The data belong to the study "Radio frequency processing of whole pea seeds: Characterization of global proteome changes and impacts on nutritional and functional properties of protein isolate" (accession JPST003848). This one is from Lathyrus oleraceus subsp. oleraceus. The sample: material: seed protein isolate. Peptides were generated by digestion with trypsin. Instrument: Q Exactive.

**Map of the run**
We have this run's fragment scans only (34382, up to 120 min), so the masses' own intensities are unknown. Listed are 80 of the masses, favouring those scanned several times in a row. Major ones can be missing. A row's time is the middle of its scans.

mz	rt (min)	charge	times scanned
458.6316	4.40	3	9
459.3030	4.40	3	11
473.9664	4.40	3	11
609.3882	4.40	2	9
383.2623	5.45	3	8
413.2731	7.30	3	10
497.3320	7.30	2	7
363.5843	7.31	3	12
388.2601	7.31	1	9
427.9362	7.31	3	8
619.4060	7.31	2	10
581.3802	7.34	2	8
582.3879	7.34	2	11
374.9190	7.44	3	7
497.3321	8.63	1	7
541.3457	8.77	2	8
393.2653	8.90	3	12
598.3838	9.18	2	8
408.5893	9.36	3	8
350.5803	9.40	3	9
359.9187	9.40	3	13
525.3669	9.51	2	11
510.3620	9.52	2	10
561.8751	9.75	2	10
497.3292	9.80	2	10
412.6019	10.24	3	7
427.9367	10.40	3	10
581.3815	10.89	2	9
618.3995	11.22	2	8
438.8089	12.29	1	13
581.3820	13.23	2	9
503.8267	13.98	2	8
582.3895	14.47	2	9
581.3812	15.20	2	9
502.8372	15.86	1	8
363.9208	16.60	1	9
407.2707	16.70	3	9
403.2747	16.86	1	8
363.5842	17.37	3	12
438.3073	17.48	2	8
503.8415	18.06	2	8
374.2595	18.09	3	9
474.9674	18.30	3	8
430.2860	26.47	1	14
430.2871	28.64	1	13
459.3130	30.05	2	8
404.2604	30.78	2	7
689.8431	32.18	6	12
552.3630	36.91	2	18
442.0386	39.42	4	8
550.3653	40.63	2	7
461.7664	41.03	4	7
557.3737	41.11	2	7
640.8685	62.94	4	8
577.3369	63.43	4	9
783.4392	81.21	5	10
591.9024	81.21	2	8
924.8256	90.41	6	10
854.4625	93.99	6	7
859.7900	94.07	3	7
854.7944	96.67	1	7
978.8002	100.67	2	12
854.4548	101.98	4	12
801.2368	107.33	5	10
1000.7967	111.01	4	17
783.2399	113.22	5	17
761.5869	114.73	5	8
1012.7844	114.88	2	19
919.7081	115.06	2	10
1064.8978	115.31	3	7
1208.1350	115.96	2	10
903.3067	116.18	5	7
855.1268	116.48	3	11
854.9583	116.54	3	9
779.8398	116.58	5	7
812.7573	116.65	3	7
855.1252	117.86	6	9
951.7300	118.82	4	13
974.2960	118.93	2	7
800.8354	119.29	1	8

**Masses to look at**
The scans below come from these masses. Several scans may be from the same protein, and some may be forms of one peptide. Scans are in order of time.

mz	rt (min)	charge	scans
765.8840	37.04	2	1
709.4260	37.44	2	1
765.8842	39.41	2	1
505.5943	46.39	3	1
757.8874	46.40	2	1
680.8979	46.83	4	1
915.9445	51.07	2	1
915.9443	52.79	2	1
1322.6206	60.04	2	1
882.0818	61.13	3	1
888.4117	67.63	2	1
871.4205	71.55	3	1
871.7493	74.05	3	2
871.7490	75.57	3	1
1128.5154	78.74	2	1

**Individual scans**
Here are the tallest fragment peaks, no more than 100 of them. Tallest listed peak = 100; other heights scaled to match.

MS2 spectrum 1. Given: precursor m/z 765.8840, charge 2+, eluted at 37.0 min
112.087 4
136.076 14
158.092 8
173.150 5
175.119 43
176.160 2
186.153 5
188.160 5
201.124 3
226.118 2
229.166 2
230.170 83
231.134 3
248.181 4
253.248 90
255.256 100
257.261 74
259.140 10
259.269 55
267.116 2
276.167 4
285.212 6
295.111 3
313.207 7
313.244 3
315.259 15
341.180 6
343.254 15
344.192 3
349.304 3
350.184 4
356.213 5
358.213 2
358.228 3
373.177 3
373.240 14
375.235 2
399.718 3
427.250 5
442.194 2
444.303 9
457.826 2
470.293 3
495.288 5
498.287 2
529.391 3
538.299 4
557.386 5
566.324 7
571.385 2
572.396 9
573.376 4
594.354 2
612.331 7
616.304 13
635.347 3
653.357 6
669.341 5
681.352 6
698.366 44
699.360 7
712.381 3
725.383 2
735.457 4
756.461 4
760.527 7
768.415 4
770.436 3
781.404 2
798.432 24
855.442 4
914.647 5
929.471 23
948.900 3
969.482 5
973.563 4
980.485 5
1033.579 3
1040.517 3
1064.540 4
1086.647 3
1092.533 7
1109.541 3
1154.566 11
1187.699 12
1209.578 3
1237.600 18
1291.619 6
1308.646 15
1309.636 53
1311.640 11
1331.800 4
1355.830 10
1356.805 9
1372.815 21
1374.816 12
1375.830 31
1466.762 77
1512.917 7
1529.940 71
Assigned peaks: 175.119 = y(1) +R, 276.167 = y(2) +T, 375.235 = y(3) +V, 538.299 = y(4) +Y, 669.341 = y(5) +M, 768.415 = y(6) +V, 855.442 = y(7) +S, 969.482 = y(8) +N, 1040.517 = y(9) +A, 1154.566 = y(10) +N, 158.092 = y(1)-NH3, 259.140 = y(2)-NH3, 358.213 = y(3)-NH3, 427.250 = b(2)-CH4SO, 498.287 = b(3)-CH4SO, 612.331 = b(4)-CH4SO, 699.360 = b(5)-CH4SO, 798.432 = b(6)-CH4SO, 929.471 = b(7)-CH4SO, 1092.533 = b(8)-CH4SO, 1237.600 = b(9)-H2O, 112.087 = imm. R-NH3, 136.076 = imm. Y, 230.170 = intact tag
Ranked matches:
#1 (+229.16)-M(+15.99)NANSVMYVTR	90%
Protein: Cupin type-1 domain-containing protein (KIW84_032049, A0A9D4XTC5)

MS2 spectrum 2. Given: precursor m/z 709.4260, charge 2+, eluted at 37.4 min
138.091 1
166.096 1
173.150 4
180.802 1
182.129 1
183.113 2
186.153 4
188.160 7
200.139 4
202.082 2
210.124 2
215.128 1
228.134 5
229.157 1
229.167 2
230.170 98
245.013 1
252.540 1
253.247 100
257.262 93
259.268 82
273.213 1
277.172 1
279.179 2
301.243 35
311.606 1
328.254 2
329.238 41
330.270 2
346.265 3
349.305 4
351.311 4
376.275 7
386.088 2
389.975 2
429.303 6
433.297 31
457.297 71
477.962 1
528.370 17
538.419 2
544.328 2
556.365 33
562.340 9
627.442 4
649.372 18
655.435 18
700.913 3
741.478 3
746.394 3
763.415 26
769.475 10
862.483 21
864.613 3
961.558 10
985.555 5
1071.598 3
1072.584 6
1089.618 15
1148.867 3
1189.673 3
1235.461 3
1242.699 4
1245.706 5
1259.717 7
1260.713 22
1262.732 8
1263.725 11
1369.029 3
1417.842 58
Assigned peaks: 376.275 = y(1) +K(+229.16), 433.297 = y(2) +G, 562.340 = y(3) +E, 649.372 = y(4) +S, 763.415 = y(5) +N, 862.483 = y(6) +V, 961.558 = y(7) +V, 1089.618 = y(8) +Q, 329.238 = b(1) +(+229.16)-V, 457.297 = b(2) +Q, 556.365 = b(3) +V, 655.435 = b(4) +V, 769.475 = b(5) +N, 985.555 = b(7) +SE, 544.328 = y(3)-H2O, 746.394 = y(5)-NH3, 1071.598 = y(8)-H2O, 1072.584 = y(8)-NH3, 301.243 = a(1), 429.303 = a(2), 528.370 = a(3), 627.442 = a(4), 741.478 = a(5), 700.913 = prec-NH3++, 1417.842 = prec, 200.139 = QV-CO internal, 202.082 = NS internal, 228.134 = QV internal, 230.170 = intact tag
Ranked matches:
#1 (+229.16)-VQVVNSEGK(+229.16)	99%
Protein: Cupin type-1 domain-containing protein (KIW84_032049, A0A9D4XTC5)

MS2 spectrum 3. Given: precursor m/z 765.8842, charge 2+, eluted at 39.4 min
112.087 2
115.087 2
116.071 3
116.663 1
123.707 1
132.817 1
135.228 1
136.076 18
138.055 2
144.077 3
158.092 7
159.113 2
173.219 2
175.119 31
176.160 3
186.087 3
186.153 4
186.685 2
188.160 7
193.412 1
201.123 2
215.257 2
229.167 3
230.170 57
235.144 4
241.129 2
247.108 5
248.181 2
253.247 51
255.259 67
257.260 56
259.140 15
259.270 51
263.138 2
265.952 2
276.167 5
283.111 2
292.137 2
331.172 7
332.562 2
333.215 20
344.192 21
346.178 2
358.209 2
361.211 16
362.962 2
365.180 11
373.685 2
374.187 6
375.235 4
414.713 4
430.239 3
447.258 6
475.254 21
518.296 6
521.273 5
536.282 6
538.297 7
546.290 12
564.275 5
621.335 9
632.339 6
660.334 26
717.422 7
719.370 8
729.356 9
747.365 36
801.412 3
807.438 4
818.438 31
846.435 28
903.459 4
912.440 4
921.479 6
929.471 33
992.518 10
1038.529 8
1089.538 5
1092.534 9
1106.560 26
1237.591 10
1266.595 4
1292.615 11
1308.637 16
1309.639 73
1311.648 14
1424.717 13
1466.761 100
The same precursor as scan 1, but 2 min later. A modification may sit on another residue here, which would move the fragments between the two sites. The peaks in common include that scan's y(1), y(2), y(3) and y(4).
Assigned peaks: 175.119 = y(1) +R, 276.167 = y(2) +T, 375.235 = y(3) +V, 538.297 = y(4) +Y, 361.211 = b(1) +(+229.16)-M, 475.254 = b(2) +N, 546.290 = b(3) +A, 660.334 = b(4) +N, 747.365 = b(5) +S, 846.435 = b(6) +V, 158.092 = y(1)-NH3, 259.140 = y(2)-NH3, 358.209 = y(3)-NH3, 521.273 = y(4)-NH3, 621.335 = y(5)-CH4SO, 807.438 = y(7)-CH4SO, 921.479 = y(8)-CH4SO, 992.518 = y(9)-CH4SO, 1106.560 = y(10)-CH4SO, 729.356 = b(5)-H2O, 929.471 = b(7)-CH4SO, 1092.534 = b(8)-CH4SO, 1237.591 = b(9)-H2O, 333.215 = a(1), 447.258 = a(2), 518.296 = a(3), 632.339 = a(4), 719.370 = a(5), 818.438 = a(6), 112.087 = imm. R-NH3, 136.076 = imm. Y, 230.170 = intact tag
Ranked matches:
#1 (+229.16)-MNANSVM(+15.99)YVTR	99%
Protein: Cupin type-1 domain-containing protein (KIW84_032049, A0A9D4XTC5)

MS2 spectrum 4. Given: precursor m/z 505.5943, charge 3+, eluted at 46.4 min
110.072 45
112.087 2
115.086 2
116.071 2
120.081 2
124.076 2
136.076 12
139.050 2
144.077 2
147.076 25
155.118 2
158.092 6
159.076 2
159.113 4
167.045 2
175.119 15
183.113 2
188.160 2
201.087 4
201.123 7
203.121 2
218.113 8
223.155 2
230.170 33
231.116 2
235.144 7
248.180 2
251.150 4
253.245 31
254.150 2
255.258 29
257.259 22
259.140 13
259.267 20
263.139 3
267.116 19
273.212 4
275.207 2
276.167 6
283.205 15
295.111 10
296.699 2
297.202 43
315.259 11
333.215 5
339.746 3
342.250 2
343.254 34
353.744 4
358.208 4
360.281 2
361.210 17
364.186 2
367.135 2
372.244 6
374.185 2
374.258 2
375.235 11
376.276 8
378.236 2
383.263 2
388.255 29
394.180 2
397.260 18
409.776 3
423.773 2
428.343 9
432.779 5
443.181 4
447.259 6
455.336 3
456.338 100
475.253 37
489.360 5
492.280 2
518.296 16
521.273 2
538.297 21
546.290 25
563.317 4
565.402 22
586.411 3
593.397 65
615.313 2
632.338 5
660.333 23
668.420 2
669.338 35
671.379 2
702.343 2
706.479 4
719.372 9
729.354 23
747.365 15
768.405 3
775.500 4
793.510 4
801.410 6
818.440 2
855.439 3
Compared with scan 1, the neutral mass is about 15.99 Da lighter. Shared peaks include that scan's y(1), y(2), y(3), y(4), y(5), y(6) and y(7).
Assigned peaks: 175.119 = y(1) +R, 276.167 = y(2) +T, 375.235 = y(3) +V, 538.297 = y(4) +Y, 669.338 = y(5) +M, 768.405 = y(6) +V, 855.439 = y(7) +S, 361.210 = b(1) +(+229.16)-M, 475.253 = b(2) +N, 546.290 = b(3) +A, 660.333 = b(4) +N, 747.365 = b(5) +S, 158.092 = y(1)-NH3, 259.140 = y(2)-NH3, 358.208 = y(3)-NH3, 521.273 = y(4)-NH3, 729.354 = b(5)-H2O, 333.215 = a(1), 447.259 = a(2), 518.296 = a(3), 632.338 = a(4), 719.372 = a(5), 364.186 = YVT internal, 394.180 = VMY internal, 112.087 = imm. R-NH3, 136.076 = imm. Y, 230.170 = intact tag
Ranked matches:
#1 (+229.16)-MNANSVMYVTR	99%
Protein: Cupin type-1 domain-containing protein (KIW84_032049, A0A9D4XTC5)

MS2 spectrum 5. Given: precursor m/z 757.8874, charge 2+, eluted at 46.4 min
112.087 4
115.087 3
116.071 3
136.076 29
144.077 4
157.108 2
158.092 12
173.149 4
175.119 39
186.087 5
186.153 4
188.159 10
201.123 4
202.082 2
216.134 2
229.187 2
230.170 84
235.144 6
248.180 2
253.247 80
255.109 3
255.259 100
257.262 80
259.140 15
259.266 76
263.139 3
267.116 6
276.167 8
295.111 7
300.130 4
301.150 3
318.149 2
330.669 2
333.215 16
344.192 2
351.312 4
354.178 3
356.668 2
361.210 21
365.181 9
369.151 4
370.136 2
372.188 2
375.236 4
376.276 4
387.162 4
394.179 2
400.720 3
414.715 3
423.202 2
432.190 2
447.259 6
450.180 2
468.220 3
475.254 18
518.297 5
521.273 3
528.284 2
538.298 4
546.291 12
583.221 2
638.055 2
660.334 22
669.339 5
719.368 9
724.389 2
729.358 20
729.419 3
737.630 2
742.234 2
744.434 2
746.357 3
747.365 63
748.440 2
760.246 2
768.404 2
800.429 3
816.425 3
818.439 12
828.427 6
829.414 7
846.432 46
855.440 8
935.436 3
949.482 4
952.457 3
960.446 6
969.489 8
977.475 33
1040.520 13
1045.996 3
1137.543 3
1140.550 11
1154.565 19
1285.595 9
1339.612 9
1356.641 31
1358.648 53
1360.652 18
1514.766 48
The same neutral mass as scan 4, in a different charge state and at about the same time. Recurring here: that scan's b(5), y(1), y(2), y(3), y(4), y(5), y(6) and y(7).
Assigned peaks: 175.119 = y(1) +R, 276.167 = y(2) +T, 375.236 = y(3) +V, 538.298 = y(4) +Y, 669.339 = y(5) +M, 768.404 = y(6) +V, 855.440 = y(7) +S, 969.489 = y(8) +N, 1040.520 = y(9) +A, 1154.565 = y(10) +N, 361.210 = b(1) +(+229.16)-M, 475.254 = b(2) +N, 546.291 = b(3) +A, 660.334 = b(4) +N, 747.365 = b(5) +S, 846.432 = b(6) +V, 977.475 = b(7) +M, 157.108 = y(1)-H2O, 158.092 = y(1)-NH3, 259.140 = y(2)-NH3, 521.273 = y(4)-NH3, 952.457 = y(8)-NH3, 1137.543 = y(10)-NH3, 528.284 = b(3)-H2O, 729.358 = b(5)-H2O, 828.427 = b(6)-H2O, 829.414 = b(6)-NH3, 960.446 = b(7)-NH3, 333.215 = a(1), 447.259 = a(2), 518.297 = a(3), 719.368 = a(5), 818.439 = a(6), 949.482 = a(7), 1514.766 = prec, 300.130 = NAN internal, 301.150 = NSV internal, 318.149 = SVM internal, 372.188 = ANSV internal, 387.162 = NANS internal, 394.179 = VMY internal, 432.190 = NSVM internal, 112.087 = imm. R-NH3, 136.076 = imm. Y, 230.170 = intact tag
Ranked matches:
#1 (+229.16)-MNANSVMYVTR	99%
Protein: Cupin type-1 domain-containing protein (KIW84_032049, A0A9D4XTC5)

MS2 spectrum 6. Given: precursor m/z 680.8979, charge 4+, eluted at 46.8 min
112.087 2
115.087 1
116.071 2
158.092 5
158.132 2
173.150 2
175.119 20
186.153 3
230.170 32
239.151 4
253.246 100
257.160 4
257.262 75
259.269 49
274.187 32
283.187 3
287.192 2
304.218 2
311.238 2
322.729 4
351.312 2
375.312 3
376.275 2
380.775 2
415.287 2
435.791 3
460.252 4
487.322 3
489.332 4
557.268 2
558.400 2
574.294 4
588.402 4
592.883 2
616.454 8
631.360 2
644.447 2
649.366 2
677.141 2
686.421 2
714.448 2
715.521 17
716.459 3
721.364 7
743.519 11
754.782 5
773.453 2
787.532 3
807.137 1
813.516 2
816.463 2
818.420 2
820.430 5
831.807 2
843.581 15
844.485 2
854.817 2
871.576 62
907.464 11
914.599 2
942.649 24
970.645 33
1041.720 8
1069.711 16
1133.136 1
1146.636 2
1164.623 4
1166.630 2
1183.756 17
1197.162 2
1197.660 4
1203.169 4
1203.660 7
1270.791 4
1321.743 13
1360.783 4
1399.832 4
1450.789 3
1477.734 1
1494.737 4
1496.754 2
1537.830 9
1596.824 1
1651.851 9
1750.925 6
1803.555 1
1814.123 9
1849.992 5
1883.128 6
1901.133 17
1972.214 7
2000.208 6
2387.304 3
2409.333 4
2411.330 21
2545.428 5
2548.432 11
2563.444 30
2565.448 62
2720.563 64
Assigned peaks: 175.119 = y(1) +R, 274.187 = y(2) +V, 460.252 = y(4) +GE, 574.294 = y(5) +N, 721.364 = y(6) +F, 820.430 = y(7) +V, 907.464 = y(8) +S, 1321.743 = y(10) +GK(+229.16), 1450.789 = y(11) +E, 1537.830 = y(12) +S, 1651.851 = y(13) +N, 1750.925 = y(14) +V, 1849.992 = y(15) +V, 287.192 = b(1) +(+229.16)-G, 644.447 = b(2) +K(+229.16), 322.729 = b(2)++, 743.519 = b(3) +V, 871.576 = b(4) +Q, 970.645 = b(5) +V, 1069.711 = b(6) +V, 1183.756 = b(7) +N, 1270.791 = b(8) +S, 1399.832 = b(9) +E, 1814.123 = b(11) +GK(+229.16), 1901.133 = b(12) +S, 2000.208 = b(13) +V, 773.453 = b(16)+++ +FNG, 816.463 = b(17)+++ +E, 158.092 = y(1)-NH3, 257.160 = y(2)-NH3, 557.268 = y(5)-NH3, 1883.128 = b(12)-H2O, 616.454 = a(2), 715.521 = a(3), 843.581 = a(4), 942.649 = a(5), 1041.720 = a(6), 1972.214 = a(13), 1360.783 = prec++, 2720.563 = prec, 631.360 = SEGK(+229.16) internal, 112.087 = imm. R-NH3, 230.170 = intact tag
Ranked matches:
#1 (+229.16)-GK(+229.16)VQVVNSEGK(+229.16)SVFNGEVR	99%
Protein: Cupin type-1 domain-containing protein (KIW84_032049, A0A9D4XTC5)

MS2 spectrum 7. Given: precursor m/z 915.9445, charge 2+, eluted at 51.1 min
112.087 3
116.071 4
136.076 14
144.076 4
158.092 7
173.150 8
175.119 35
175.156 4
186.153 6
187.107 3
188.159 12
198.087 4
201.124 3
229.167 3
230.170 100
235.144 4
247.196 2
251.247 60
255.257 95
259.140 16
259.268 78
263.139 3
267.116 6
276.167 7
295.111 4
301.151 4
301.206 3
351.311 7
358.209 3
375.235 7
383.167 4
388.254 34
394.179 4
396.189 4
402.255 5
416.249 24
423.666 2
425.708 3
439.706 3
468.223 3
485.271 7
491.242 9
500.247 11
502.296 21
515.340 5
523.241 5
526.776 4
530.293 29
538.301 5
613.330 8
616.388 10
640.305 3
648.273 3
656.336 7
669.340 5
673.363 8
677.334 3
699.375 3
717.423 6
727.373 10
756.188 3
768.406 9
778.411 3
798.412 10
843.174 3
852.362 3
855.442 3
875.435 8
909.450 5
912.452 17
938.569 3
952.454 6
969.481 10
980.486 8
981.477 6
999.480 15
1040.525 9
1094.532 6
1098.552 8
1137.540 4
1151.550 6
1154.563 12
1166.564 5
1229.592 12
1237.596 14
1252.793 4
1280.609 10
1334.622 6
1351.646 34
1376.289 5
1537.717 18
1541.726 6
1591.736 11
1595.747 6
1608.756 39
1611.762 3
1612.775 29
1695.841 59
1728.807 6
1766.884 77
Compared with scan 3, this peptide measures about 300.12 Da heavier. Shared peaks include that scan's y(1), y(2), y(3) and y(4).
Assigned peaks: 175.119 = y(1) +R, 276.167 = y(2) +T, 375.235 = y(3) +V, 538.301 = y(4) +Y, 669.340 = y(5) +M, 768.406 = y(6) +V, 855.442 = y(7) +S, 969.481 = y(8) +N, 1040.525 = y(9) +A, 1154.563 = y(10) +N, 416.249 = b(1) +(+229.16)-W, 530.293 = b(2) +N, 677.334 = b(3) +M(+15.99), 158.092 = y(1)-NH3, 259.140 = y(2)-NH3, 358.209 = y(3)-NH3, 952.454 = y(8)-NH3, 1137.540 = y(10)-NH3, 1237.596 = y(11)-CH4SO, 1351.646 = y(12)-CH4SO, 613.330 = b(3)-CH4SO, 727.373 = b(4)-CH4SO, 798.412 = b(5)-CH4SO, 912.452 = b(6)-CH4SO, 999.480 = b(7)-CH4SO, 1098.552 = b(8)-CH4SO, 1229.592 = b(9)-CH4SO, 1537.717 = b(11)-H2O, 388.254 = a(1), 502.296 = a(2), 301.151 = NSV internal, 394.179 = VMY internal, 112.087 = imm. R-NH3, 136.076 = imm. Y, 230.170 = intact tag
Ranked matches:
#1 (+229.16)-WNM(+15.99)NANSVMYVTR	99%
Protein: Cupin type-1 domain-containing protein (KIW84_032049, A0A9D4XTC5)

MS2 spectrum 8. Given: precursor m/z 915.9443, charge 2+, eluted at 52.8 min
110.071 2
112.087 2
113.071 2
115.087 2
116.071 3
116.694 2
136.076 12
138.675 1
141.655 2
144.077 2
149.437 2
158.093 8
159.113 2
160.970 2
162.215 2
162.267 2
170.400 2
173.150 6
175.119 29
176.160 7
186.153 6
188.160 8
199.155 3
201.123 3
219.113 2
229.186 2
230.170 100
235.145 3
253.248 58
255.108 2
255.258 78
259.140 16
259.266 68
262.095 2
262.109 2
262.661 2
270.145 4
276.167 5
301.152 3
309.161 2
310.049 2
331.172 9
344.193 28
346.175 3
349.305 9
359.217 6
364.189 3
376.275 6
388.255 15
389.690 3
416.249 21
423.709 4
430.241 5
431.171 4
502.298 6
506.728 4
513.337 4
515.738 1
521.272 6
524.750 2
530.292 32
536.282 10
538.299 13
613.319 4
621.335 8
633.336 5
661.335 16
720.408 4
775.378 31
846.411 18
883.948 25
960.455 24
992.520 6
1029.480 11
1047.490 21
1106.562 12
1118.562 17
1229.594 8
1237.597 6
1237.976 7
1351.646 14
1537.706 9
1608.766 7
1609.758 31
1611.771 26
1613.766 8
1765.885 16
Same precursor as scan 7, but 2 min later. A modification may sit on another residue here, which would move the fragments between the two sites. Shared peaks include scan 7's b(1), b(2), y(1), y(2) and y(4).
Assigned peaks: 175.119 = y(1) +R, 276.167 = y(2) +T, 538.299 = y(4) +YV, 416.249 = b(1) +(+229.16)-W, 530.292 = b(2) +N, 661.335 = b(3) +M, 775.378 = b(4) +N, 846.411 = b(5) +A, 960.455 = b(6) +N, 1047.490 = b(7) +S, 158.093 = y(1)-NH3, 259.140 = y(2)-NH3, 521.272 = y(4)-NH3, 621.335 = y(5)-CH4SO, 720.408 = y(6)-CH4SO, 992.520 = y(9)-CH4SO, 1106.562 = y(10)-CH4SO, 1237.597 = y(11)-CH4SO, 1351.646 = y(12)-CH4SO, 1029.480 = b(7)-H2O, 1229.594 = b(9)-CH4SO, 1537.706 = b(11)-H2O, 388.255 = a(1), 502.298 = a(2), 633.336 = a(3), 883.948 = prec-CH4SO++, 301.152 = NSV internal, 346.175 = YVT-H2O internal, 364.189 = YVT internal, 431.171 = NMNA internal, 112.087 = imm. R-NH3, 136.076 = imm. Y, 230.170 = intact tag
Ranked matches:
#1 (+229.16)-WNMNANSVM(+15.99)YVTR	99%
Protein: Cupin type-1 domain-containing protein (KIW84_032049, A0A9D4XTC5)

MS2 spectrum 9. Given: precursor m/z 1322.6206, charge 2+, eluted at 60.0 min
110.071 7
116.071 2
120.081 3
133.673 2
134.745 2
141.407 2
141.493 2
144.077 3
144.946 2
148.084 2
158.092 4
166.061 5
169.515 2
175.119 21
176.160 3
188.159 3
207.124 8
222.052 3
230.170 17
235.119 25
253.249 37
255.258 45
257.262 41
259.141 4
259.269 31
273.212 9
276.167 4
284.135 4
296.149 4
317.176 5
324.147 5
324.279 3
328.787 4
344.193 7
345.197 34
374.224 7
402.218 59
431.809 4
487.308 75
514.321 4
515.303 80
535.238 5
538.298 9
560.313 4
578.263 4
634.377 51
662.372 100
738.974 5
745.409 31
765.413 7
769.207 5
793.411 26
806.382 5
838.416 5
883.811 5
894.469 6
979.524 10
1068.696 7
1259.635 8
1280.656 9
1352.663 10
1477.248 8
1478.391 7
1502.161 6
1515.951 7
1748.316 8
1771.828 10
Relative to scan 7, the neutral mass is about 813.35 Da heavier. Recurring here: scan 7's y(1), y(2) and y(4).
Assigned peaks: 175.119 = y(1) +R, 276.167 = y(2) +T, 538.298 = y(4) +YV, 345.197 = b(1) +(+229.16)-D, 402.218 = b(2) +G, 515.303 = b(3) +I, 662.372 = b(4) +F, 793.411 = b(5) +M, 158.092 = y(1)-NH3, 259.141 = y(2)-NH3, 374.224 = a(2), 487.308 = a(3), 634.377 = a(4), 765.413 = a(5), 207.124 = PH-CO internal, 235.119 = PH internal, 296.149 = HW-CO internal, 324.147 = HW internal, 535.238 = PHWN internal, 110.071 = imm. H, 120.081 = imm. F, 230.170 = intact tag
Ranked matches:
#1 (+229.16)-DGIFMPHWNM(+15.99)NANSVM(+15.99)YVTR	85%
Protein: Cupin type-1 domain-containing protein (KIW84_032049, A0A9D4XTC5)

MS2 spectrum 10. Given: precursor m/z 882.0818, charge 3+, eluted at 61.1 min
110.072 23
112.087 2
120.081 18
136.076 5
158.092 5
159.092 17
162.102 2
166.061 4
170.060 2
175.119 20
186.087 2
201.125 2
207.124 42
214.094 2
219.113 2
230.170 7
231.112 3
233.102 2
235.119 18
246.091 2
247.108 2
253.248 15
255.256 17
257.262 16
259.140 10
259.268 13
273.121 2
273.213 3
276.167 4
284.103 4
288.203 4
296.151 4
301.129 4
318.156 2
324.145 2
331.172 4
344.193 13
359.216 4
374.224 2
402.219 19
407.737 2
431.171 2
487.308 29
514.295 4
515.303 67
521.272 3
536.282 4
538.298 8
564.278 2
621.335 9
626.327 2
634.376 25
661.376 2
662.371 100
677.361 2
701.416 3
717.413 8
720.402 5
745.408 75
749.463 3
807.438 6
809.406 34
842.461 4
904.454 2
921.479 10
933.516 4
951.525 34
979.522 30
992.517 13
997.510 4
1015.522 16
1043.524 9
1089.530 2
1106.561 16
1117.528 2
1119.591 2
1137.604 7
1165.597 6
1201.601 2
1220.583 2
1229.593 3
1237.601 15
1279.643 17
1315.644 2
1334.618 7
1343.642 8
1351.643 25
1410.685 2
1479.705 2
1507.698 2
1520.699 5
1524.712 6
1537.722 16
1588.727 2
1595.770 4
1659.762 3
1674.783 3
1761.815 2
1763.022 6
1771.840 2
Same neutral mass as scan 9, at another charge. A modification may sit on another residue here, which would move the fragments between the two sites. Shared peaks include that scan's b(2), b(3), b(4), y(1), y(2) and y(4).
Assigned peaks: 175.119 = y(1) +R, 276.167 = y(2) +T, 538.298 = y(4) +YV, 402.219 = b(2) +(+229.16)-DG, 515.303 = b(3) +I, 662.371 = b(4) +F, 809.406 = b(5) +M(+15.99), 1043.524 = b(7) +PH, 1229.593 = b(8) +W, 1343.642 = b(9) +N, 1588.727 = b(11) +MN, 1659.762 = b(12) +A, 158.092 = y(1)-NH3, 259.140 = y(2)-NH3, 521.272 = y(4)-NH3, 621.335 = y(5)-CH4SO, 720.402 = y(6)-CH4SO, 807.438 = y(7)-CH4SO, 921.479 = y(8)-CH4SO, 992.517 = y(9)-CH4SO, 1106.561 = y(10)-CH4SO, 1237.601 = y(11)-CH4SO, 1351.643 = y(12)-CH4SO, 1537.722 = y(13)-CH4SO, 1674.783 = y(14)-CH4SO, 1771.840 = y(15)-CH4SO, 745.408 = b(5)-CH4SO, 842.461 = b(6)-CH4SO, 979.522 = b(7)-CH4SO, 1165.597 = b(8)-CH4SO, 1279.643 = b(9)-CH4SO, 1410.685 = b(10)-CH4SO, 1595.770 = b(12)-CH4SO, 374.224 = a(2), 487.308 = a(3), 634.376 = a(4), 1015.522 = a(7), 1201.601 = a(8), 1315.644 = a(9), 273.121 = ANS internal, 431.171 = NMNA internal, 110.072 = imm. H, 112.087 = imm. R-NH3, 120.081 = imm. F, 136.076 = imm. Y, 159.092 = imm. W, 230.170 = intact tag
Ranked matches:
#1 (+229.16)-DGIFM(+15.99)PHWNMNANSVM(+15.99)YVTR	80%
#2 (+229.16)-DGIFM(+15.99)PHWNM(+15.99)NANSVMYVTR	15%
These differ only in where the modification sits.
Protein: Cupin type-1 domain-containing protein (KIW84_032049, A0A9D4XTC5)

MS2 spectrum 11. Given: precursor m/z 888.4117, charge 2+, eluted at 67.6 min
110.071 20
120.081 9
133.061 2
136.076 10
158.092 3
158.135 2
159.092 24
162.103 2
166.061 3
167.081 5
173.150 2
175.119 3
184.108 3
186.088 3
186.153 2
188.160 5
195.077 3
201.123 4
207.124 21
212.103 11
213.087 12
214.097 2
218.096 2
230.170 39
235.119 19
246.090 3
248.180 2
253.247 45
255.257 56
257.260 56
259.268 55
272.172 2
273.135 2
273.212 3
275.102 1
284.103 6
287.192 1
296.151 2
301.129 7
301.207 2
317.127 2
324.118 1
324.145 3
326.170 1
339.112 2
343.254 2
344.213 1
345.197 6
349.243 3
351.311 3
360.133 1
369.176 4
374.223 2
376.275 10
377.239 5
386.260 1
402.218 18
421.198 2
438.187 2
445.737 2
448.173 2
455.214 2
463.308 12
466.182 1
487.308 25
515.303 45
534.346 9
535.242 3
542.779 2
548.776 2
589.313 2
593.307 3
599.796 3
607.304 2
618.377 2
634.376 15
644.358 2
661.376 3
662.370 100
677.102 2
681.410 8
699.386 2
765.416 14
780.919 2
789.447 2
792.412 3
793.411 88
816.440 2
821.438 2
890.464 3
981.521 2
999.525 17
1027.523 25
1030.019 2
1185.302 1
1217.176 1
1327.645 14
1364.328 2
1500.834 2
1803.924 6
Relative to scan 9, this peptide measures about 868.42 Da lighter. Shared peaks include that scan's b(1), b(2), b(3), b(4) and b(5).
Assigned peaks: 133.061 = y(1) +N, 345.197 = b(1) +(+229.16)-D, 402.218 = b(2) +G, 515.303 = b(3) +I, 662.370 = b(4) +F, 793.411 = b(5) +M, 890.464 = b(6) +P, 1027.523 = b(7) +H, 607.304 = b(8)++ +W, 1327.645 = b(9) +N, 186.088 = y(2)-H2O, 644.358 = b(4)-H2O, 374.223 = a(2), 487.308 = a(3), 634.376 = a(4), 765.416 = a(5), 999.525 = a(7), 207.124 = PH-CO internal, 218.096 = NM-CO internal, 235.119 = PH internal, 246.090 = NM internal, 273.135 = WN-CO internal, 296.151 = HW-CO internal, 301.129 = WN internal, 317.127 = MNA internal, 324.145 = HW internal, 360.133 = NMN internal, 421.198 = PHW internal, 438.187 = HWN internal, 535.242 = PHWN internal, 110.071 = imm. H, 120.081 = imm. F, 159.092 = imm. W, 230.170 = intact tag
Ranked matches:
#1 (+229.16)-DGIFMPHWNMNAN	99%
Protein: Cupin type-1 domain-containing protein (KIW84_032049, A0A9D4XTC5)

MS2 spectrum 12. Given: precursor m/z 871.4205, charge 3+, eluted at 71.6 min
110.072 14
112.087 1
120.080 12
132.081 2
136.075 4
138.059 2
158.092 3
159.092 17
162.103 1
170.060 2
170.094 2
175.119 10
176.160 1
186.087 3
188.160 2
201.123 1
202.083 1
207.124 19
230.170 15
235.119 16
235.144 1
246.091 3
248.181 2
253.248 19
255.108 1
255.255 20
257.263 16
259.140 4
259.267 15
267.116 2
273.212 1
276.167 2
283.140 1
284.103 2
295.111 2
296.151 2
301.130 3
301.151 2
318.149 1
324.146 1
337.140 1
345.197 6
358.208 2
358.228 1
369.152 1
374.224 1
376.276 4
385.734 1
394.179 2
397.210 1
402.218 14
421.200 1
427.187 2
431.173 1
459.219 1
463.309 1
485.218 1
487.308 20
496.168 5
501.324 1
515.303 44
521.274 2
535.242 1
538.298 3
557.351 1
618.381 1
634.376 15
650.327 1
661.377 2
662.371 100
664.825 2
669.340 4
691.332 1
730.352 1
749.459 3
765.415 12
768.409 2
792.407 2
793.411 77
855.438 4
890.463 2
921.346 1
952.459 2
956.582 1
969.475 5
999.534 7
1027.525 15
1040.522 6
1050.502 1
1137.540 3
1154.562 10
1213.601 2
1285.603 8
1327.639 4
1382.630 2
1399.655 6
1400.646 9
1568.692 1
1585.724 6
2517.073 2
Compared with scan 9, the neutral mass is about 31.99 Da lighter. The peaks in common include scan 9's b(1), b(2), b(3), b(4), b(5), y(1), y(2) and y(4).
Assigned peaks: 175.119 = y(1) +R, 276.167 = y(2) +T, 538.298 = y(4) +YV, 669.340 = y(5) +M, 768.409 = y(6) +V, 855.438 = y(7) +S, 969.475 = y(8) +N, 1040.522 = y(9) +A, 1154.562 = y(10) +N, 1285.603 = y(11) +M, 1399.655 = y(12) +N, 1585.724 = y(13) +W, 345.197 = b(1) +(+229.16)-D, 402.218 = b(2) +G, 515.303 = b(3) +I, 662.371 = b(4) +F, 793.411 = b(5) +M, 890.463 = b(6) +P, 1027.525 = b(7) +H, 1213.601 = b(8) +W, 1327.639 = b(9) +N, 158.092 = y(1)-NH3, 259.140 = y(2)-NH3, 358.208 = y(3)-NH3, 521.274 = y(4)-NH3, 952.459 = y(8)-NH3, 1137.540 = y(10)-NH3, 1382.630 = y(12)-NH3, 1568.692 = y(13)-NH3, 374.224 = a(2), 487.308 = a(3), 634.376 = a(4), 765.415 = a(5), 999.534 = a(7), 186.087 = NA internal, 201.123 = VT internal, 202.083 = NS internal, 207.124 = PH-CO internal, 235.119 = PH internal, 246.091 = NM internal, 267.116 = MY-CO internal, 283.140 = NSV-H2O internal, 295.111 = MY internal, 296.151 = HW-CO internal, 301.130 = WN internal, 301.151 = NSV internal, 318.149 = SVM internal, 324.146 = HW internal, 394.179 = VMY internal, 421.200 = PHW internal, 431.173 = NMNA internal, 535.242 = PHWN internal, 110.072 = imm. H, 112.087 = imm. R-NH3, 120.080 = imm. F, 136.075 = imm. Y, 159.092 = imm. W, 230.170 = intact tag
Ranked matches:
#1 (+229.16)-DGIFMPHWNMNANSVMYVTR	99%
Protein: Cupin type-1 domain-containing protein (KIW84_032049, A0A9D4XTC5)

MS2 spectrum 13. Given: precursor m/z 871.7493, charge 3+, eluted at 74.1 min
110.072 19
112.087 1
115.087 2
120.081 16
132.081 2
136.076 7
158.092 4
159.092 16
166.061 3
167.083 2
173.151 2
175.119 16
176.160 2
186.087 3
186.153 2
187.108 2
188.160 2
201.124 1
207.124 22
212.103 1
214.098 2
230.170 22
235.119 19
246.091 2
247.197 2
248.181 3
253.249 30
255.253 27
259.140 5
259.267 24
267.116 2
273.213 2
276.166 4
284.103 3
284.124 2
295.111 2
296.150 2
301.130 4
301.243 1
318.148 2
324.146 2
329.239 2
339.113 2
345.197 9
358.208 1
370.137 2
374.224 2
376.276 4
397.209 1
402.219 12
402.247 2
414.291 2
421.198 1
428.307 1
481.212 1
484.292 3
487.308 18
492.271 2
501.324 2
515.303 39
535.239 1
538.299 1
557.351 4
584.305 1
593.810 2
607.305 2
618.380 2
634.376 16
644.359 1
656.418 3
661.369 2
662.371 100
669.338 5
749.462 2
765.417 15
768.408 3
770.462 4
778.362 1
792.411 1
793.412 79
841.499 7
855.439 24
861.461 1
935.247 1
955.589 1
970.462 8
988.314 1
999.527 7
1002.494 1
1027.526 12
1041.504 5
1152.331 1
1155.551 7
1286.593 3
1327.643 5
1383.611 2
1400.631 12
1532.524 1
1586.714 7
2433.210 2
Against scan 12, the neutral mass is about 0.99 Da heavier. Shared peaks include scan 12's b(7), b(9), y(1), y(2), y(4), y(5), y(6) and y(7). Shifted by that mass: that scan's y(8) to 970.462, y(9) to 1041.504, y(10) to 1155.551, y(11) to 1286.593, y(12) to 1400.631.
Assigned peaks: 175.119 = y(1) +R, 276.166 = y(2) +T, 538.299 = y(4) +YV, 669.338 = y(5) +M, 768.408 = y(6) +V, 855.439 = y(7) +S, 970.462 = y(8) +N(+0.98), 1041.504 = y(9) +A, 1155.551 = y(10) +N, 1286.593 = y(11) +M, 1400.631 = y(12) +N, 1586.714 = y(13) +W, 345.197 = b(1) +(+229.16)-D, 402.219 = b(2) +G, 515.303 = b(3) +I, 662.371 = b(4) +F, 793.412 = b(5) +M, 1027.526 = b(7) +PH, 607.305 = b(8)++ +W, 1327.643 = b(9) +N, 158.092 = y(1)-NH3, 259.140 = y(2)-NH3, 358.208 = y(3)-NH3, 1383.611 = y(12)-NH3, 644.359 = b(4)-H2O, 778.362 = b(11)-NH3++, 374.224 = a(2), 487.308 = a(3), 634.376 = a(4), 765.417 = a(5), 999.527 = a(7), 186.087 = NA internal, 187.108 = SV internal, 201.124 = VT internal, 207.124 = PH-CO internal, 235.119 = PH internal, 246.091 = NM internal, 267.116 = MY-CO internal, 295.111 = MY internal, 296.150 = HW-CO internal, 301.130 = WN internal, 318.148 = SVM internal, 324.146 = HW internal, 421.198 = PHW internal, 481.212 = SVMY internal, 535.239 = PHWN internal, 110.072 = imm. H, 112.087 = imm. R-NH3, 120.081 = imm. F, 136.076 = imm. Y, 159.092 = imm. W, 230.170 = intact tag
Ranked matches:
#1 (+229.16)-DGIFMPHWNMNAN(+0.98)SVMYVTR	99%
Protein: Cupin type-1 domain-containing protein (KIW84_032049, A0A9D4XTC5)

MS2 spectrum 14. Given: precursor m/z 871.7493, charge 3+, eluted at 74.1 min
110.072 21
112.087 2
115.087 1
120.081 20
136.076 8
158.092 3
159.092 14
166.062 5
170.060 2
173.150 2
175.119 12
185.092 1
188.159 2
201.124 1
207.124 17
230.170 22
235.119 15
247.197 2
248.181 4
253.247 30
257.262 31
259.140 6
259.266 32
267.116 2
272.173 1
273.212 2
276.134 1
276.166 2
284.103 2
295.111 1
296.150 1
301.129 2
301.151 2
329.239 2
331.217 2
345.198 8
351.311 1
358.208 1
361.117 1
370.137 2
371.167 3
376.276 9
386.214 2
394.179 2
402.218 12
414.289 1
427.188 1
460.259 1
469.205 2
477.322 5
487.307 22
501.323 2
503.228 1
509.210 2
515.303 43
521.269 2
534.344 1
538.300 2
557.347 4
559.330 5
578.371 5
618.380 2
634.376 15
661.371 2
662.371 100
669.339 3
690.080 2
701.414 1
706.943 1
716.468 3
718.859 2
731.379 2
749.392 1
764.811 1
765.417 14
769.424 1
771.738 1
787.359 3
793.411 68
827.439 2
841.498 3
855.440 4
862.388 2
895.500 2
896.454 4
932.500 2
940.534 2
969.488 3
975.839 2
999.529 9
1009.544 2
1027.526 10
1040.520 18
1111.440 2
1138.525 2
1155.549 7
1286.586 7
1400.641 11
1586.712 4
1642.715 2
The same precursor as scan 13 and at about the same time. A modification may sit on another residue here, which would move the fragments between the two sites. Recurring here: scan 13's y(2), y(4), y(5), y(7), y(10), y(11), y(12) and y(13).
Assigned peaks: 175.119 = y(1) +R, 276.166 = y(2) +T, 538.300 = y(4) +YV, 669.339 = y(5) +M, 855.440 = y(7) +SV, 969.488 = y(8) +N, 1040.520 = y(9) +A, 1155.549 = y(10) +N(+0.98), 1286.586 = y(11) +M, 1400.641 = y(12) +N, 1586.712 = y(13) +W, 862.388 = y(14)++ +H, 345.198 = b(1) +(+229.16)-D, 402.218 = b(2) +G, 515.303 = b(3) +I, 662.371 = b(4) +F, 793.411 = b(5) +M, 1027.526 = b(7) +PH, 787.359 = b(11)++, 158.092 = y(1)-NH3, 259.140 = y(2)-NH3, 358.208 = y(3)-NH3, 521.269 = y(4)-NH3, 1138.525 = y(10)-NH3, 487.307 = a(3), 634.376 = a(4), 765.417 = a(5), 999.529 = a(7), 201.124 = VT internal, 207.124 = PH-CO internal, 235.119 = PH internal, 267.116 = MY-CO internal, 295.111 = MY internal, 301.129 = WN internal, 301.151 = NSV internal, 361.117 = NMN(+0.98) internal, 394.179 = VMY internal, 110.072 = imm. H, 112.087 = imm. R-NH3, 120.081 = imm. F, 136.076 = imm. Y, 159.092 = imm. W, 230.170 = intact tag
Ranked matches:
#1 (+229.16)-DGIFMPHWNMN(+0.98)ANSVMYVTR	99%
Protein: Cupin type-1 domain-containing protein (KIW84_032049, A0A9D4XTC5)

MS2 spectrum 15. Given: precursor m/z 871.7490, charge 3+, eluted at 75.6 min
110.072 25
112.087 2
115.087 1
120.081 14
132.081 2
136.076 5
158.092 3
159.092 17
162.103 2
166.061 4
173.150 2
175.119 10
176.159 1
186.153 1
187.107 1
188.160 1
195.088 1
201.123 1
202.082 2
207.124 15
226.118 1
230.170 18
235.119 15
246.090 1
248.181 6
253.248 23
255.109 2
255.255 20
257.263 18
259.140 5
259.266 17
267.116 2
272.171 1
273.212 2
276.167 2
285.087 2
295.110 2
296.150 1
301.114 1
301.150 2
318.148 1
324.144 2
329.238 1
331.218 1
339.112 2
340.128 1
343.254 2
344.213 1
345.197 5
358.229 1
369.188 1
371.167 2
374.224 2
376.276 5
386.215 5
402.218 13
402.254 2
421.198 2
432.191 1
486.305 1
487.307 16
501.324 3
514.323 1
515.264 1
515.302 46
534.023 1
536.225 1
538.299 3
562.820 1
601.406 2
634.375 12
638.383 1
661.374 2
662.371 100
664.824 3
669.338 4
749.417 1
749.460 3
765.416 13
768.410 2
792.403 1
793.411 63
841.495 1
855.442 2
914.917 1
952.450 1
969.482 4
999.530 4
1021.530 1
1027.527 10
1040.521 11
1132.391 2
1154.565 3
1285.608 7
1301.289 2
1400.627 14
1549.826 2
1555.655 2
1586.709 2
Same precursor as scan 13, but 2 min later. A modification may sit on another residue here, which would move the fragments between the two sites. Recurring here: scan 13's y(1), y(2), y(4), y(5), y(6), y(7), y(12) and y(13).
Assigned peaks: 175.119 = y(1) +R, 276.167 = y(2) +T, 538.299 = y(4) +YV, 669.338 = y(5) +M, 768.410 = y(6) +V, 855.442 = y(7) +S, 969.482 = y(8) +N, 1040.521 = y(9) +A, 1154.565 = y(10) +N, 1285.608 = y(11) +M, 1400.627 = y(12) +N(+0.98), 1586.709 = y(13) +W, 345.197 = b(1) +(+229.16)-D, 402.218 = b(2) +G, 515.302 = b(3) +I, 662.371 = b(4) +F, 793.411 = b(5) +M, 1027.527 = b(7) +PH, 664.824 = b(9)++ +WN(+0.98), 158.092 = y(1)-NH3, 259.140 = y(2)-NH3, 952.450 = y(8)-NH3, 374.224 = a(2), 487.307 = a(3), 634.375 = a(4), 765.416 = a(5), 999.530 = a(7), 187.107 = SV internal, 201.123 = VT internal, 202.082 = NS internal, 207.124 = PH-CO internal, 235.119 = PH internal, 246.090 = MN internal, 267.116 = MY-CO internal, 295.110 = MY internal, 296.150 = HW-CO internal, 301.150 = NSV internal, 318.148 = SVM internal, 324.144 = HW internal, 421.198 = PHW internal, 432.191 = NSVM internal, 536.225 = PHWN(+0.98) internal, 110.072 = imm. H, 112.087 = imm. R-NH3, 120.081 = imm. F, 136.076 = imm. Y, 159.092 = imm. W, 230.170 = intact tag
Ranked matches:
#1 (+229.16)-DGIFMPHWN(+0.98)MNANSVMYVTR	99%
Protein: Cupin type-1 domain-containing protein (KIW84_032049, A0A9D4XTC5)

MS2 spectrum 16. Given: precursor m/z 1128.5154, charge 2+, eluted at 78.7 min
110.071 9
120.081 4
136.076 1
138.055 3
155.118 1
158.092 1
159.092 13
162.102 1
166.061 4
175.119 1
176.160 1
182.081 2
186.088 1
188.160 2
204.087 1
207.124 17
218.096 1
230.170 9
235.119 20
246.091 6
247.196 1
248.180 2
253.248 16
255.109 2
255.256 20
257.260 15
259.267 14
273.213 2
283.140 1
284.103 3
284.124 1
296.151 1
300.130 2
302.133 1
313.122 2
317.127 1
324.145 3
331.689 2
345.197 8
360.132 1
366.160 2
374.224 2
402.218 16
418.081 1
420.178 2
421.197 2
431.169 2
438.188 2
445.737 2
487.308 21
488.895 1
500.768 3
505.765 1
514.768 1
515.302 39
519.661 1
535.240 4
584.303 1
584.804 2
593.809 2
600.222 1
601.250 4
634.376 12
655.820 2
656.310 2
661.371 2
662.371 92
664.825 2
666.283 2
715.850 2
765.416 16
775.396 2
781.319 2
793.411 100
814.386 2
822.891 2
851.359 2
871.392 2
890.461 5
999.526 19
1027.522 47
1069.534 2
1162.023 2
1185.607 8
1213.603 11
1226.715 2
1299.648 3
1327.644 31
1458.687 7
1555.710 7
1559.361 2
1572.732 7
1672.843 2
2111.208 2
Compared with scan 12, this peptide measures about 356.22 Da lighter. Shared peaks include that scan's b(2), b(3), b(4), b(5), b(6), b(7), b(8) and b(9). Shifted by that mass: that scan's y(4) to 182.081 (y(1) here), y(5) to 313.122 (y(2) here).
Assigned peaks: 182.081 = y(1) +Y, 313.122 = y(2) +M, 345.197 = b(1) +(+229.16)-D, 402.218 = b(2) +G, 515.302 = b(3) +I, 662.371 = b(4) +F, 793.411 = b(5) +M, 890.461 = b(6) +P, 1027.522 = b(7) +H, 1213.603 = b(8) +W, 1327.644 = b(9) +N, 1458.687 = b(10) +M, 1572.732 = b(11) +N, 781.319 = y(7)-NH3, 775.396 = b(5)-H2O, 1555.710 = b(11)-NH3, 374.224 = a(2), 487.308 = a(3), 634.376 = a(4), 765.416 = a(5), 999.526 = a(7), 1185.607 = a(8), 1299.648 = a(9), 158.092 = NA-CO internal, 186.088 = NA internal, 207.124 = PH-CO internal, 218.096 = NM-CO internal, 235.119 = PH internal, 246.091 = NM internal, 296.151 = HW-CO internal, 300.130 = NAN internal, 317.127 = MNA internal, 324.145 = HW internal, 360.132 = NMN internal, 366.160 = MPH internal, 421.197 = PHW internal, 431.169 = NMNA internal, 438.188 = HWN internal, 535.240 = PHWN internal, 666.283 = PHWNM internal, 110.071 = imm. H, 120.081 = imm. F, 136.076 = imm. Y, 159.092 = imm. W, 230.170 = intact tag
Ranked matches:
#1 (+229.16)-DGIFMPHWNMNANSVMY	99%
Protein: Cupin type-1 domain-containing protein (KIW84_032049, A0A9D4XTC5)

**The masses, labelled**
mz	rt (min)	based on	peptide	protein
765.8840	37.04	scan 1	(+229.16)-M(+15.99)NANSVMYVTR	Cupin type-1 domain-containing protein (A0A9D4XTC5)
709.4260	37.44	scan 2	(+229.16)-VQVVNSEGK(+229.16)	Cupin type-1 domain-containing protein (A0A9D4XTC5)
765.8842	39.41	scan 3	(+229.16)-MNANSVM(+15.99)YVTR	Cupin type-1 domain-containing protein (A0A9D4XTC5)
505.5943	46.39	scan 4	(+229.16)-MNANSVMYVTR	Cupin type-1 domain-containing protein (A0A9D4XTC5)
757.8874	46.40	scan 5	(+229.16)-MNANSVMYVTR	Cupin type-1 domain-containing protein (A0A9D4XTC5)
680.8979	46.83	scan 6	(+229.16)-GK(+229.16)VQVVNSEGK(+229.16)SVFNGEVR	Cupin type-1 domain-containing protein (A0A9D4XTC5)
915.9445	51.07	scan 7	(+229.16)-WNM(+15.99)NANSVMYVTR	Cupin type-1 domain-containing protein (A0A9D4XTC5)
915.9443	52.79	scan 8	(+229.16)-WNMNANSVM(+15.99)YVTR	Cupin type-1 domain-containing protein (A0A9D4XTC5)
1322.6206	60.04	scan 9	(+229.16)-DGIFMPHWNM(+15.99)NANSVM(+15.99)YVTR	Cupin type-1 domain-containing protein (A0A9D4XTC5)
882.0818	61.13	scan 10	(+229.16)-DGIFM(+15.99)PHWNMNANSVM(+15.99)YVTR (site uncertain)	Cupin type-1 domain-containing protein (A0A9D4XTC5)
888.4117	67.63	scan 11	(+229.16)-DGIFMPHWNMNAN	Cupin type-1 domain-containing protein (A0A9D4XTC5)
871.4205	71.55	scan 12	(+229.16)-DGIFMPHWNMNANSVMYVTR	Cupin type-1 domain-containing protein (A0A9D4XTC5)
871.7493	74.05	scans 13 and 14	(+229.16)-DGIFMPHWNMN(+0.98)ANSVMYVTR	Cupin type-1 domain-containing protein (A0A9D4XTC5)
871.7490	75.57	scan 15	(+229.16)-DGIFMPHWN(+0.98)MNANSVMYVTR	Cupin type-1 domain-containing protein (A0A9D4XTC5)
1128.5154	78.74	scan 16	(+229.16)-DGIFMPHWNMNANSVMY	Cupin type-1 domain-containing protein (A0A9D4XTC5)

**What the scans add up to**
- Scans 1, 2, 3, 4, 5, 6, 7, 8, 9, 10, 11, 12, 13, 14, 15 and 16: 7 peptides of Cupin type-1 domain-containing protein (KIW84_032049, A0A9D4XTC5). These scans cover residues 435-454 and 457-475 of its 566 residues.